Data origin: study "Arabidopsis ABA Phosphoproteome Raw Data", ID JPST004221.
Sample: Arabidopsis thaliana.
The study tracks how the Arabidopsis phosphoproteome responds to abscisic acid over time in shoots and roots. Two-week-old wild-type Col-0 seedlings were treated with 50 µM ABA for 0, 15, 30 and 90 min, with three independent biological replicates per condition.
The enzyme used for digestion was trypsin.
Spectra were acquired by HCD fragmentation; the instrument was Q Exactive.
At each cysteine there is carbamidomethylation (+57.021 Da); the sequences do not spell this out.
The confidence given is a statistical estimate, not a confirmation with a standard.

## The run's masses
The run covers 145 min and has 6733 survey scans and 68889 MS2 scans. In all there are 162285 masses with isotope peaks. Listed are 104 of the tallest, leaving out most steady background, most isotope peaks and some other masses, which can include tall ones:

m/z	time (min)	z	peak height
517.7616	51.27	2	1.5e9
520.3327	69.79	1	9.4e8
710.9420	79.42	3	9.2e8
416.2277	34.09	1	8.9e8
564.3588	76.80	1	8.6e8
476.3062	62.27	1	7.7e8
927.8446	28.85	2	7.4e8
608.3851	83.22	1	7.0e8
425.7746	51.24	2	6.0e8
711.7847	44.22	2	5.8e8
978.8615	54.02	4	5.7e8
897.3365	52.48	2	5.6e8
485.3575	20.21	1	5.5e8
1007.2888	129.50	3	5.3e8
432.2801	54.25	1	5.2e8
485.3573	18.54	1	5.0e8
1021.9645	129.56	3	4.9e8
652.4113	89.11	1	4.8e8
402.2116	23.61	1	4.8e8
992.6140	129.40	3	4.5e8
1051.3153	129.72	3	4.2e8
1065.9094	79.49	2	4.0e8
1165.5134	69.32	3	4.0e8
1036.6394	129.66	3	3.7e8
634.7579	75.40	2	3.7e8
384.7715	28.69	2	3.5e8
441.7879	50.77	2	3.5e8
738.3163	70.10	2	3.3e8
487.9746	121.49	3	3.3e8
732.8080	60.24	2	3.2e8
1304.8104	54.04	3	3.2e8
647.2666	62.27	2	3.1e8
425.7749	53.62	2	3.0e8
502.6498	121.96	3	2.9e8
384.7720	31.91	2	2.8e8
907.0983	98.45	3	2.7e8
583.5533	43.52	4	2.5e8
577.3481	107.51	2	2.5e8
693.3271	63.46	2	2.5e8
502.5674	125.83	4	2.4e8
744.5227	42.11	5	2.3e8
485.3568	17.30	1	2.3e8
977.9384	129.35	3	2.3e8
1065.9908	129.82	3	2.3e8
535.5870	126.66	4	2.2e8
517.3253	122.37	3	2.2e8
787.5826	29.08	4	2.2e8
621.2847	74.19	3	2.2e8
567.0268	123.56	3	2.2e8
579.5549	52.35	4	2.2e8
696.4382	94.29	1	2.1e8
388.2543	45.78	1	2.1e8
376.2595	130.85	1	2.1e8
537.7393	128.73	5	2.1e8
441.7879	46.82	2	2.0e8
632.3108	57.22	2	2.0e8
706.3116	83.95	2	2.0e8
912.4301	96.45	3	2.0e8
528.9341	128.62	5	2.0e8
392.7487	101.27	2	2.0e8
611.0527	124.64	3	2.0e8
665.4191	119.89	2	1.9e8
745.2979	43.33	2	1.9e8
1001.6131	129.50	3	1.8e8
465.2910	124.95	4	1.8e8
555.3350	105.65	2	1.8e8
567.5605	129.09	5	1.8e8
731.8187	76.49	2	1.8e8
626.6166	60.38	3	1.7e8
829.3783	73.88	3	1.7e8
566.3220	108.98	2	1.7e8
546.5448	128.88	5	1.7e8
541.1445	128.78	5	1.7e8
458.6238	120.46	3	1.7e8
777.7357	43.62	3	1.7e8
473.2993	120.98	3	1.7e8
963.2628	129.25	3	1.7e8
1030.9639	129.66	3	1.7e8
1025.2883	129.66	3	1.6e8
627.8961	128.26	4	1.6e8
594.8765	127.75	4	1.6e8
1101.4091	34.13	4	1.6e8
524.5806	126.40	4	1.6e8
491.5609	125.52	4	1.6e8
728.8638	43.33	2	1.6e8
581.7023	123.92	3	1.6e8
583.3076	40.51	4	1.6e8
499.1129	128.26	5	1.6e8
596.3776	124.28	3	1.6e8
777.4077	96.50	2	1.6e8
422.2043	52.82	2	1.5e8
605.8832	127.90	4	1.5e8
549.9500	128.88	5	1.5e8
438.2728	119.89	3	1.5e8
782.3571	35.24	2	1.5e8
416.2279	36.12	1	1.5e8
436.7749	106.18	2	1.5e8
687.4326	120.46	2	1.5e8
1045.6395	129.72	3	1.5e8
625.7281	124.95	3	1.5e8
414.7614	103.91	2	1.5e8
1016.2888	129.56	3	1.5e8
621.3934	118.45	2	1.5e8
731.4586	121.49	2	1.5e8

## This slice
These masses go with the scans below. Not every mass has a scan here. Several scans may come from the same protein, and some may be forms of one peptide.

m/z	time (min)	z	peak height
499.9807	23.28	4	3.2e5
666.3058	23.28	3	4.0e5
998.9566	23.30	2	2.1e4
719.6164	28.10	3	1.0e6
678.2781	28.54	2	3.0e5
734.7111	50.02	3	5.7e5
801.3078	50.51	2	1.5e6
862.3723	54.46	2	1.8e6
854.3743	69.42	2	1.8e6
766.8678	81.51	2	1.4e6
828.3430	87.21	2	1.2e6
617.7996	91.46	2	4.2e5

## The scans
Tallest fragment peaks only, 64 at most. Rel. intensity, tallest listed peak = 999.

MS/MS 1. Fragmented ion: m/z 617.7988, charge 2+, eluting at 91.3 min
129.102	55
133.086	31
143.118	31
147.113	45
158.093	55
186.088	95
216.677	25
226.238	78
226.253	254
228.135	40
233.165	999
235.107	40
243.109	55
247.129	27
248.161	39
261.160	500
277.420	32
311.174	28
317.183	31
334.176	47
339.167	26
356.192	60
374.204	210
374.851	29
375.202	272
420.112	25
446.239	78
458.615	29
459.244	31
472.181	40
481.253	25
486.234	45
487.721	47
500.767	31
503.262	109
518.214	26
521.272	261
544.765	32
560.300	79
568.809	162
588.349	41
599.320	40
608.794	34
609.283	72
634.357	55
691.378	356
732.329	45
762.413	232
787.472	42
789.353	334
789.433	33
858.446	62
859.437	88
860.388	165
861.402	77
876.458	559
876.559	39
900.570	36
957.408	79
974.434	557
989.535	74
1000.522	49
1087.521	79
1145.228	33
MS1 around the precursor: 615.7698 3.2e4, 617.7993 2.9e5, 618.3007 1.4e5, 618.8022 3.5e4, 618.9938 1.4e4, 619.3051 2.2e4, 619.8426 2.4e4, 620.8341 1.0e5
Interpreted peaks: 129.10: y1-H2O, 147.11: y1, 158.09: int. NA-CO, 186.09: int. NA, 228.14: int. LN, 233.17: a2, 243.11: int. NAG, 248.16: y2, 261.16: b2, 317.18: y3-H3PO4, 356.19: int. LNAG, 374.20: y4-H3PO4, 375.20: b3, 446.24: b4, 472.18: y4, 486.23: b5-NH3, 487.72: y9(2+), 503.26: b5, 521.27: y5-H3PO4, 568.81: precursor-H3PO4(2+), 599.32: b6-NH3, 608.79: precursor-H2O(2+), 609.28: precursor-NH3(2+), 634.36: y6-H3PO4, 691.38: y7-H3PO4, 732.33: y6, 762.41: y8-H3PO4, 789.35: y7, 860.39: y8, 876.46: y9-H3PO4, 957.41: y9-NH3, 974.43: y9, 989.54: y10-H3PO4, 1087.52: y10
Assignment: FLNAGIFGS[+79.9663]TK
Certainty: 95%
Could also be: FLNAGIFGST[+79.9663]K 5%
These differ only in where the modification sits.
Protein: Phenylalanine ammonia-lyase 1 (PAL1, P35510)

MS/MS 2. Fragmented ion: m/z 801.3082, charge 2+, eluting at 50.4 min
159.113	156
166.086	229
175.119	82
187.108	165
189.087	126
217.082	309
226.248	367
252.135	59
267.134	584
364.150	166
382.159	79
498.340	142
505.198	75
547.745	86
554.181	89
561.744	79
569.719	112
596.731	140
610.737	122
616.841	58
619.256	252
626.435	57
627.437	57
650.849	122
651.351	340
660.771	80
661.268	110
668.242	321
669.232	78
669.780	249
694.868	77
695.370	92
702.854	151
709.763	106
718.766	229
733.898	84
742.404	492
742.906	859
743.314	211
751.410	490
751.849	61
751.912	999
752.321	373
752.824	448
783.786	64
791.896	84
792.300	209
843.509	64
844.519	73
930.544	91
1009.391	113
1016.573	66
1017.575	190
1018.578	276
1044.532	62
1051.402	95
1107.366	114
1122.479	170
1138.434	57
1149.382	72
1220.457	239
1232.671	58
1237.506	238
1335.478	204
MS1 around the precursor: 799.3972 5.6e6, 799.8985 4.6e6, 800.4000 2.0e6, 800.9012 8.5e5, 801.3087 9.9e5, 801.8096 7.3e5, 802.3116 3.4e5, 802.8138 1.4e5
Interpreted peaks: 159.11: a2, 166.09: y1, 187.11: b2, 267.13: y2, 364.15: y3-H2O, 382.16: y3, 505.20: b11-H3PO4(2+), 561.74: b12-H3PO4(2+), 619.26: b13-H3PO4(2+), 668.24: b13(2+), 669.78: b14-H3PO4(2+), 709.76: b14-H2O(2+), 718.77: b14(2+), 752.32: precursor-H3PO4(2+), 752.82: precursor-H3PO4(2+) isotope, 792.30: precursor-H2O(2+), 1009.39: b11-H3PO4, 1107.37: b11, 1122.48: b12-H3PO4, 1220.46: b12, 1237.51: b13-H3PO4, 1335.48: b13
Assignment: VSGGS[+79.9663]CHGGNNLDTF
Certainty: 85%
Could also be: something else 15%
Protein: Syntaxin-122 (SYP122, Q9SVC2)

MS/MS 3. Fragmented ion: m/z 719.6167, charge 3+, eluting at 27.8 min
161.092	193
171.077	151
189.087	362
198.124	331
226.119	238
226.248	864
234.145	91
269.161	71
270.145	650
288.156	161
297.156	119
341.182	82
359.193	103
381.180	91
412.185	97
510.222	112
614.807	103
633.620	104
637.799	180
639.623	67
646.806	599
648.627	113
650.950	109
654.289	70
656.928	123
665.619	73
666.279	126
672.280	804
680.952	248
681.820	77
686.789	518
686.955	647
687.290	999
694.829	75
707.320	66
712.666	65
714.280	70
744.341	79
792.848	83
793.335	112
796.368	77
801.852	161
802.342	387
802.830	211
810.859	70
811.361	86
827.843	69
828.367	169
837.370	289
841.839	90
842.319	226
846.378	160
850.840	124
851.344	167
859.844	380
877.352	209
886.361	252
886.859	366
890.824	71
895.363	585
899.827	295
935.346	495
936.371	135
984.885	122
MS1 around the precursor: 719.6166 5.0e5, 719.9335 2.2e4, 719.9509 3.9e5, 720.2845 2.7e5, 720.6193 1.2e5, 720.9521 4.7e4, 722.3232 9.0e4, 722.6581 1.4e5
Interpreted peaks: 161.09: a2, 171.08: b2-H2O, 189.09: b2, 234.15: y2, 270.15: b3-H2O, 288.16: b3, 341.18: b4-H2O, 359.19: b4, 381.18: y3, 510.22: y4, 637.80: y11-H3PO4(2+), 656.93: y17(3+), 686.79: y11(2+), 686.96: precursor-H3PO4(3+), 687.29: b8-H3PO4, 842.32: y14(2+), 850.84: y15-H3PO4(2+), 851.34: y15-H3PO4(2+) isotope, 886.36: y16-H3PO4(2+), 886.86: y16-H3PO4(2+) isotope, 890.82: y15-H2O(2+), 899.83: y15(2+), 935.35: y16(2+), 984.89: y17(2+)
Assignment: TSVADGSS[+79.9663]PPHS[+79.9663]HNIEM[+15.9949]SK
Certainty: 70%
Could also be: TSVADGS[+79.9663]SPPHS[+79.9663]HNIEM[+15.9949]SK 20%
These differ only in where the modification sits.
Protein: Syntaxin-122 (SYP122, Q9SVC2)

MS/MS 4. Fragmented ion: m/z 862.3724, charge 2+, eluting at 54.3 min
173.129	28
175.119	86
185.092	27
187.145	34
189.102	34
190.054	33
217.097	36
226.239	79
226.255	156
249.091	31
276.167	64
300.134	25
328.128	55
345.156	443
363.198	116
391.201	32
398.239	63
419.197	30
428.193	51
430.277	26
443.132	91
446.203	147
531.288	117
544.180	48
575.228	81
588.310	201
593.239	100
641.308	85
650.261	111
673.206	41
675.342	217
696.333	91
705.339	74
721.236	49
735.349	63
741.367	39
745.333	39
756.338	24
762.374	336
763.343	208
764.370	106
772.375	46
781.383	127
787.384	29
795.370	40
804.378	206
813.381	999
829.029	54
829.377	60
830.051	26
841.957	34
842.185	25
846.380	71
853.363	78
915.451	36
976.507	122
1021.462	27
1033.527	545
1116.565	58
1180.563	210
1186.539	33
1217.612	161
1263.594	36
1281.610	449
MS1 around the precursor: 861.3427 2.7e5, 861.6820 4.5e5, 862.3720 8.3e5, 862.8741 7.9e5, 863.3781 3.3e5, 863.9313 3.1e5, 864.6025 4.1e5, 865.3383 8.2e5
Interpreted peaks: 175.12: y1, 217.10: b2-H3PO4, 249.09: int. TM[+15.9949], 276.17: y2, 345.16: b3-H3PO4, 363.20: y3, 419.20: int. TM[+15.9949]GI, 443.13: b3, 446.20: b4-H3PO4, 531.29: y5, 544.18: b4, 588.31: y6, 593.24: b5-H3PO4, 641.31: y13(2+), 650.26: b6-H3PO4, 673.21: b5-H2O, 675.34: y7, 696.33: y14-H2O(2+), 705.34: y14(2+), 762.37: y8, 763.34: b7-H3PO4, 813.38: precursor-H3PO4(2+), 853.36: precursor-H2O(2+), 976.51: y10, 1033.53: y11, 1116.57: y12-CH4SO, 1180.56: y12, 1217.61: y13-CH4SO, 1263.59: y13-H2O, 1281.61: y13
Assignment: S[+79.9663]FQTM[+15.9949]GITSSGPASTR
Certainty: 99%
Protein: G-type lectin S-receptor-like serine/threonine-protein kinase At1g34300 (At1g34300, Q9XID3)

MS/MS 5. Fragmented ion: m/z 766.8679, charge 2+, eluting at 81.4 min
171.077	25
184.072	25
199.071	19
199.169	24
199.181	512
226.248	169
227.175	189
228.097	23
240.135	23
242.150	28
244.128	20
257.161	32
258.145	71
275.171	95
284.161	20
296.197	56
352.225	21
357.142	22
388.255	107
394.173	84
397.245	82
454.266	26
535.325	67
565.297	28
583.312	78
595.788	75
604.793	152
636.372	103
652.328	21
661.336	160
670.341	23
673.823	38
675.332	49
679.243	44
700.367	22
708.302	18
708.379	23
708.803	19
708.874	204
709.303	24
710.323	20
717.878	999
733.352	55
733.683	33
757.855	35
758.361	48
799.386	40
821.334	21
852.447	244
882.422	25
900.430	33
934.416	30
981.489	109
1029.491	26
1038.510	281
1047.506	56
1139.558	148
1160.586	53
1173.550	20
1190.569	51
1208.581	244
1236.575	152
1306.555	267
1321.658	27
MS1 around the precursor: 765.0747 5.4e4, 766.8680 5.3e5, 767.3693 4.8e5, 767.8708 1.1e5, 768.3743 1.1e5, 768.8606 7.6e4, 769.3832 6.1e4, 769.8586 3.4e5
Interpreted peaks: 199.18: a2, 227.18: b2, 242.15: int. LQ, 257.16: y2-H2O, 258.15: y2-NH3, 275.17: y2, 296.20: b3-H3PO4, 388.26: y3, 394.17: b3, 397.25: b4-H3PO4, 454.27: b5-H3PO4, 535.33: y4, 583.31: b6-H3PO4, 604.79: y11-H3PO4(2+), 636.37: y5, 661.34: y12-H3PO4(2+), 670.34: b7-H3PO4, 710.32: y12(2+), 717.88: precursor-H3PO4(2+), 757.86: precursor-H2O(2+), 758.36: precursor-H2O(2+) isotope, 799.39: b8-H3PO4, 852.45: y7, 900.43: b9-H3PO4, 981.49: y8, 1038.51: y9, 1047.51: b10-H3PO4, 1139.56: y10, 1160.59: b11-H3PO4, 1208.58: y11-H3PO4, 1306.56: y11, 1321.66: y12-H3PO4
Assignment: LIS[+79.9663]TGESETFLQK
Certainty: 99%
Protein: Syntaxin-122 (SYP122, Q9SVC2)

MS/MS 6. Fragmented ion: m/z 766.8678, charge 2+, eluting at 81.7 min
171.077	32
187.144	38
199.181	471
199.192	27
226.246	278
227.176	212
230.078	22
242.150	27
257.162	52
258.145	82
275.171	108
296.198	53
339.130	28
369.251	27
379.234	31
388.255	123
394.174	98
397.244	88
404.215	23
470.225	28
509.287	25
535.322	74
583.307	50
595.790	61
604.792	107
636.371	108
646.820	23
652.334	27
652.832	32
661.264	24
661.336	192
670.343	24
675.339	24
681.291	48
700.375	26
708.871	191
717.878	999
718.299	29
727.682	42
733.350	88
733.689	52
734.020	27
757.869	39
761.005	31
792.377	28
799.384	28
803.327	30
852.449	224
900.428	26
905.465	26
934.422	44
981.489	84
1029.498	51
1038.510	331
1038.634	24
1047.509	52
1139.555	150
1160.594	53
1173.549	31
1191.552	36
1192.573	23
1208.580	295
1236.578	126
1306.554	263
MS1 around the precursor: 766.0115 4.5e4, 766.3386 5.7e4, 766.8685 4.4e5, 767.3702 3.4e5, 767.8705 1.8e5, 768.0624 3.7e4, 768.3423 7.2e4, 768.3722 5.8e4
The same precursor as scan 5 and at about the same time. Shared peaks include that scan's y3, y4, y5, y7, y8, y9, y10 and y11.
Interpreted peaks: 199.18: a2, 227.18: b2, 242.15: int. LQ, 257.16: y2-H2O, 258.15: y2-NH3, 275.17: y2, 296.20: b3-H3PO4, 388.26: y3, 394.17: b3, 397.24: b4-H3PO4, 535.32: y4, 583.31: b6-H3PO4, 604.79: y11-H3PO4(2+), 636.37: y5, 661.34: y12-H3PO4(2+), 670.34: b7-H3PO4, 681.29: b6, 717.88: precursor-H3PO4(2+), 799.38: b8-H3PO4, 852.45: y7, 900.43: b9-H3PO4, 981.49: y8, 1038.51: y9, 1139.56: y10, 1208.58: y11-H3PO4, 1306.55: y11
Assignment: LIS[+79.9663]TGESETFLQK
Certainty: 99%
Protein: Syntaxin-122 (SYP122, Q9SVC2)

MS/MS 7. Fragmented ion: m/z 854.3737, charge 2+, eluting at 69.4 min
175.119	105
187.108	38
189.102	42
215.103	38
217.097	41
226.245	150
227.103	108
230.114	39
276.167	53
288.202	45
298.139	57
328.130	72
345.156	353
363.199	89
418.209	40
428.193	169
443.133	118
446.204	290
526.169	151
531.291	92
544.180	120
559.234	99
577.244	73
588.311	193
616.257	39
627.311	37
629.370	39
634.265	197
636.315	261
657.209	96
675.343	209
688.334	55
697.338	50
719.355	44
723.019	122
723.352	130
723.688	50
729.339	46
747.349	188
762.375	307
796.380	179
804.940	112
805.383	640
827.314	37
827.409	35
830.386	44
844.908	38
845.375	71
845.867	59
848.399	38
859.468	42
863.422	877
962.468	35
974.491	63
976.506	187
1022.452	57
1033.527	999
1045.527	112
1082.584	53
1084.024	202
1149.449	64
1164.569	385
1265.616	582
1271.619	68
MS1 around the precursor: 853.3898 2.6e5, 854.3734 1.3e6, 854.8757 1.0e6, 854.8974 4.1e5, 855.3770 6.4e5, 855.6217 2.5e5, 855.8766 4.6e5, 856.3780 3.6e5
Compared with scan 4, this peptide measures about 16.00 Da lighter. Shared peaks include scan 4's y2, y3, y5, y6, y7, y8, y10 and y11. Shifted by that mass, divided by the ion's charge: scan 4's y12 to 1164.57, y13 to 1265.62, y14(2+) to 697.34.
Interpreted peaks: 175.12: y1, 217.10: b2-H3PO4, 230.11: int. QT, 276.17: y2, 345.16: b3-H3PO4, 363.20: y3, 443.13: b3, 446.20: b4-H3PO4, 526.17: b4-H2O, 531.29: y5, 544.18: b4, 577.24: b5-H3PO4, 588.31: y6, 634.27: b6-H3PO4, 657.21: b5-H2O, 675.34: y7, 688.33: y14-H2O(2+), 697.34: y14(2+), 747.35: b7-H3PO4, 762.38: y8, 805.38: precursor-H3PO4(2+), 827.31: b7-H2O, 845.38: precursor-H2O(2+), 845.87: precursor-NH3(2+), 848.40: b8-H3PO4, 863.42: y9, 976.51: y10, 1022.45: b10-H3PO4, 1033.53: y11, 1164.57: y12, 1265.62: y13
Assignment: S[+79.9663]FQTMGITSSGPASTR
Certainty: 99%
Protein: G-type lectin S-receptor-like serine/threonine-protein kinase At1g34300 (At1g34300, Q9XID3)

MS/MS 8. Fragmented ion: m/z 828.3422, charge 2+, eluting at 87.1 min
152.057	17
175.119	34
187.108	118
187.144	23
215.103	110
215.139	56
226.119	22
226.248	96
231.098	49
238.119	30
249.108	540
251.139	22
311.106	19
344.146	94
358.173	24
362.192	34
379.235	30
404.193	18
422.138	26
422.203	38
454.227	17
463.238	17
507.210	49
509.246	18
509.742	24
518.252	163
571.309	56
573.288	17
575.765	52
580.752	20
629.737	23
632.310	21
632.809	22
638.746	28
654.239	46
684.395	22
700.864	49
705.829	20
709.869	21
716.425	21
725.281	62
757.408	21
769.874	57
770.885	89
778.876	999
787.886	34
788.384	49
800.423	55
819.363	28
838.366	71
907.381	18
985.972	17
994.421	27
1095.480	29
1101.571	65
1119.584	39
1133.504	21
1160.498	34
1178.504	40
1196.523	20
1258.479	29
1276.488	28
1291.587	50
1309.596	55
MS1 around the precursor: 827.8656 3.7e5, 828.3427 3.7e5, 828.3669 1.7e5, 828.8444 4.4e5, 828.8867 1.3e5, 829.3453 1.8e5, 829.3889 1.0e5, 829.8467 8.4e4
Interpreted peaks: 187.11: a2, 215.10: b2, 231.10: y2-H2O, 249.11: y2, 344.15: b3, 362.19: y3, 463.24: y4, 507.21: b4, 654.24: b5, 725.28: b6, 838.37: b7, 907.38: b8-H3PO4, 994.42: b9-H3PO4, 1196.52: b11-H3PO4, 1276.49: b11-H2O, 1309.60: b12-H3PO4
Assignment: DVEYM[+15.9949]ALS[+79.9663]STTLTE
Certainty: 55%
Could also be: DVEYM[+15.9949]ALSS[+79.9663]TTLTE 35%; DVEYM[+15.9949]ALSST[+79.9663]TLTE 5%
These differ only in where the modification sits.
Protein: Transmembrane protein (At2g18690, A0A654EVK9)

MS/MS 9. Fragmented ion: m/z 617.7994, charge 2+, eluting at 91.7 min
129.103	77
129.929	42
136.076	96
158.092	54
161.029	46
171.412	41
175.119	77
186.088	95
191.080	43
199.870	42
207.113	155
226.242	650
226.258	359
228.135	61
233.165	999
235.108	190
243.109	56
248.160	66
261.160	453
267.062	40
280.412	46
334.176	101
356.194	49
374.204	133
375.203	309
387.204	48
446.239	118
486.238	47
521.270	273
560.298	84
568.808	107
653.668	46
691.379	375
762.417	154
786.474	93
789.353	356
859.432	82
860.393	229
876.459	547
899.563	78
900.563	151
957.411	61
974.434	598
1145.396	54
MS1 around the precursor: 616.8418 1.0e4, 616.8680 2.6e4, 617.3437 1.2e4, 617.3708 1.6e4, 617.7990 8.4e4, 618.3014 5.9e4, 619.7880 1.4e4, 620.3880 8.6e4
Same precursor as scan 1 and at about the same time. The peaks in common include that scan's b2, b3, b4, y2, y7, y8 and y9.
Interpreted peaks: 129.10: y1-H2O, 158.09: int. NA-CO, 186.09: int. NA, 228.14: int. LN, 233.17: a2, 243.11: int. NAG, 248.16: y2, 261.16: b2, 356.19: int. LNAG, 374.20: y4-H3PO4, 375.20: b3, 446.24: b4, 486.24: b5-NH3, 521.27: y5-H3PO4, 568.81: precursor-H3PO4(2+), 691.38: y7-H3PO4, 762.42: y8-H3PO4, 789.35: y7, 860.39: y8, 876.46: y9-H3PO4, 957.41: y9-NH3, 974.43: y9
Assignment: FLNAGIFGS[+79.9663]TK
Certainty: 90%
Could also be: FLNAGIFGST[+79.9663]K 5%
These differ only in where the modification sits.
Protein: Phenylalanine ammonia-lyase 1 (PAL1, P35510)

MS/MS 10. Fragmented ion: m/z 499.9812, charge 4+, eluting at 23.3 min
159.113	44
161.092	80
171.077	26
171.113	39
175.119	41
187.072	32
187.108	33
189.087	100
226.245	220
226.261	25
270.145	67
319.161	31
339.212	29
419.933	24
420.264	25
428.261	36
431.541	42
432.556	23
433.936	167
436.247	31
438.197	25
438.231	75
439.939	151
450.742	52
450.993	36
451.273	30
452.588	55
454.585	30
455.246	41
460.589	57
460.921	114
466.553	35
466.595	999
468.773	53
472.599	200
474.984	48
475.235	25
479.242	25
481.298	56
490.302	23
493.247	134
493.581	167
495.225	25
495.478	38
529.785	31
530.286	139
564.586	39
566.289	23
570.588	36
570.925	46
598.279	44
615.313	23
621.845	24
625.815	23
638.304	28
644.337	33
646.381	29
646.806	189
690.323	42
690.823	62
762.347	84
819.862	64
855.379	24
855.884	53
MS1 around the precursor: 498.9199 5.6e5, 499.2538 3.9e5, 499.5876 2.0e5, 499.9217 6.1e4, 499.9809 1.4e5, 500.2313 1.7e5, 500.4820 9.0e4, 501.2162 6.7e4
Interpreted peaks: 161.09: a2, 171.08: b2-H2O, 189.09: b2, 270.15: b3-H2O, 431.54: y11(3+), 495.48: precursor-H2O(4+), 570.59: y16(3+), 570.93: y16(3+) isotope, 598.28: y10(2+), 646.81: y11(2+), 690.32: y12(2+), 690.82: y12(2+) isotope, 762.35: y14(2+), 819.86: y15(2+), 855.38: y16(2+)
Assignment: TSVADGSSPPHSHNIEM[+15.9949]SK
Certainty: 90%
Protein: Syntaxin-122 (SYP122, Q9SVC2)

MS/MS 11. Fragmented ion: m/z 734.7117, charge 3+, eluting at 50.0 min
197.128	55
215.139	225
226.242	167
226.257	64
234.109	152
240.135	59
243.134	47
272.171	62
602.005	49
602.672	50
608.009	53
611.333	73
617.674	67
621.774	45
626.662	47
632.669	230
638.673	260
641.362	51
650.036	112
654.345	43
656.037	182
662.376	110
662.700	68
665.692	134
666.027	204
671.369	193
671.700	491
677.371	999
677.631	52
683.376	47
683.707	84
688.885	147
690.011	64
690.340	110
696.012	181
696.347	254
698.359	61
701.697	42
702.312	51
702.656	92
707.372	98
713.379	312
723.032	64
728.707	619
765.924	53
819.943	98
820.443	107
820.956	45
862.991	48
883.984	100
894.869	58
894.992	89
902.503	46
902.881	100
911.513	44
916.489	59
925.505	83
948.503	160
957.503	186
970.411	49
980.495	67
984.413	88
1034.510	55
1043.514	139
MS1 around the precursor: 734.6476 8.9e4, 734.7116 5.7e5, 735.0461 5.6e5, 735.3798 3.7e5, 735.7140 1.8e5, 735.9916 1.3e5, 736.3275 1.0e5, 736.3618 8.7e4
Interpreted peaks: no assignments
Assignment: no confident match

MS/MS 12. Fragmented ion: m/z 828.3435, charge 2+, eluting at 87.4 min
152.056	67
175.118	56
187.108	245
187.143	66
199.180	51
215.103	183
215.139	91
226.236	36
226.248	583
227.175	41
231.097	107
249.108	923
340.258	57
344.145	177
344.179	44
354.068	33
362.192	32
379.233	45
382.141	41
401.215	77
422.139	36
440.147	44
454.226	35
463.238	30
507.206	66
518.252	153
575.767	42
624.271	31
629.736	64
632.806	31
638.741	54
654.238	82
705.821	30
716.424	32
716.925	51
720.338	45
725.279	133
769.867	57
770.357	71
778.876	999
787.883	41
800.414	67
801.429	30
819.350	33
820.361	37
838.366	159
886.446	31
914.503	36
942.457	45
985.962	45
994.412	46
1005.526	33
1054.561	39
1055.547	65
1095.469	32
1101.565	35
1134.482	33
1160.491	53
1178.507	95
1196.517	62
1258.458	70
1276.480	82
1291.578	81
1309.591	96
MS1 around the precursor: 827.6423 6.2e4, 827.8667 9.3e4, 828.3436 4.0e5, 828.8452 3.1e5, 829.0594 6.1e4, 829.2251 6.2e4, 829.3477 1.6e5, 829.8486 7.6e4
Interpreted peaks: 187.11: a2, 187.14: int. TL-CO, 215.10: b2, 215.14: int. TL, 231.10: y2-H2O, 249.11: y2, 344.15: b3, 344.18: y3-H2O, 362.19: y3, 382.14: int. YM[+15.9949]A, 422.14: int. EYM[+15.9949]-H2O, 440.15: int. EYM[+15.9949], 463.24: y4, 507.21: b4, 654.24: b5, 720.34: y7-H3PO4, 725.28: b6, 820.36: b7-H2O, 838.37: b7, 994.41: b9-H3PO4, 1095.47: b10-H3PO4, 1196.52: b11-H3PO4, 1276.48: b11-H2O, 1309.59: b12-H3PO4
Assignment: DVEYM[+15.9949]ALS[+79.9663]STTLTE
Certainty: 60%
Could also be: DVEYM[+15.9949]ALSS[+79.9663]TTLTE 35%
These differ only in where the modification sits.
Protein: Transmembrane protein (At2g18690, A0A654EVK9)

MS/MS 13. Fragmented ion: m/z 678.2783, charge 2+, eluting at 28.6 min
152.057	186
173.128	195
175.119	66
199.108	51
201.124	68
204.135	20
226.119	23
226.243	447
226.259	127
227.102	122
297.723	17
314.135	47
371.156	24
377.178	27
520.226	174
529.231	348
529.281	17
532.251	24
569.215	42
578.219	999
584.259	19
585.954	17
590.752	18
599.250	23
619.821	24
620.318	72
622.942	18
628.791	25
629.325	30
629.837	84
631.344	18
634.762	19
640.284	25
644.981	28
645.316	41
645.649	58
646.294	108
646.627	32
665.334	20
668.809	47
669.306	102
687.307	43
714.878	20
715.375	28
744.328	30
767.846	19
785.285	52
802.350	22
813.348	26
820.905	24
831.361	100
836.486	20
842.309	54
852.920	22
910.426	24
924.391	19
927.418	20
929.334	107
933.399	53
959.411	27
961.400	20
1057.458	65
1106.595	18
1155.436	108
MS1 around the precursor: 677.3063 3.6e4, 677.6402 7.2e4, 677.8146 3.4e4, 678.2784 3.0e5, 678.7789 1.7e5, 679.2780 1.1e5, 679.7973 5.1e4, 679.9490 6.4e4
Interpreted peaks: 173.13: a2, 175.12: y1, 199.11: int. PE-CO, 201.12: b2, 227.10: int. PE, 314.14: int. PES, 371.16: int. PESG, 377.18: y3, 529.23: y11-H3PO4(2+), 569.22: y11-H2O(2+), 578.22: y11(2+), 634.76: y12(2+), 687.31: y7-H3PO4, 744.33: y8-H3PO4, 785.29: y7, 831.36: y9-H3PO4, 842.31: y8, 929.33: y9, 1057.46: y11-H3PO4, 1155.44: y11
Assignment: SLPESGPGSS[+79.9663]SDR
Certainty: 50%
Could also be: SLPESGPGS[+79.9663]SSDR 45%
These differ only in where the modification sits.
Protein: Syntaxin-122 (SYP122, Q9SVC2)

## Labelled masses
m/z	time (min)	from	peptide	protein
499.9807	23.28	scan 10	TSVADGSSPPHSHNIEM[+15.9949]SK	SYP122
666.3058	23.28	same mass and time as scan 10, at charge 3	TSVADGSSPPHSHNIEM[+15.9949]SK	SYP122
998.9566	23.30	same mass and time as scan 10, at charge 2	TSVADGSSPPHSHNIEM[+15.9949]SK	SYP122
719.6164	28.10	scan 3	TSVADGSS[+79.9663]PPHS[+79.9663]HNIEM[+15.9949]SK (site uncertain)	SYP122
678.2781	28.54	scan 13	SLPESGPGSS[+79.9663]SDR (site uncertain)	SYP122
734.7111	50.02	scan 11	unlabelled	-
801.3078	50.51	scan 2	VSGGS[+79.9663]CHGGNNLDTF	SYP122
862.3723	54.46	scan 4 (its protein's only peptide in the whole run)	S[+79.9663]FQTM[+15.9949]GITSSGPASTR	At1g34300 (rests on one peptide)
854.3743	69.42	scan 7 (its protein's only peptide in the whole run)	S[+79.9663]FQTMGITSSGPASTR	At1g34300 (rests on one peptide)
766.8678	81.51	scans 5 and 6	LIS[+79.9663]TGESETFLQK	SYP122
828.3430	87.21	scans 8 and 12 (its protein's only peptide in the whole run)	DVEYM[+15.9949]ALS[+79.9663]STTLTE (site uncertain)	Transmembrane protein (A0A654EVK9) (rests on one peptide)
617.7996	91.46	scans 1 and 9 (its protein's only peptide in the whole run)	FLNAGIFGS[+79.9663]TK (site uncertain)	PAL1 (rests on one peptide)

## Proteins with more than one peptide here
- Scans 2, 3, 5, 6, 10 and 13: 4 peptides of Syntaxin-122 (SYP122, Q9SVC2). These scans cover residues 11-29, 32-46, 120-132 and 187-199 of its 341 residues.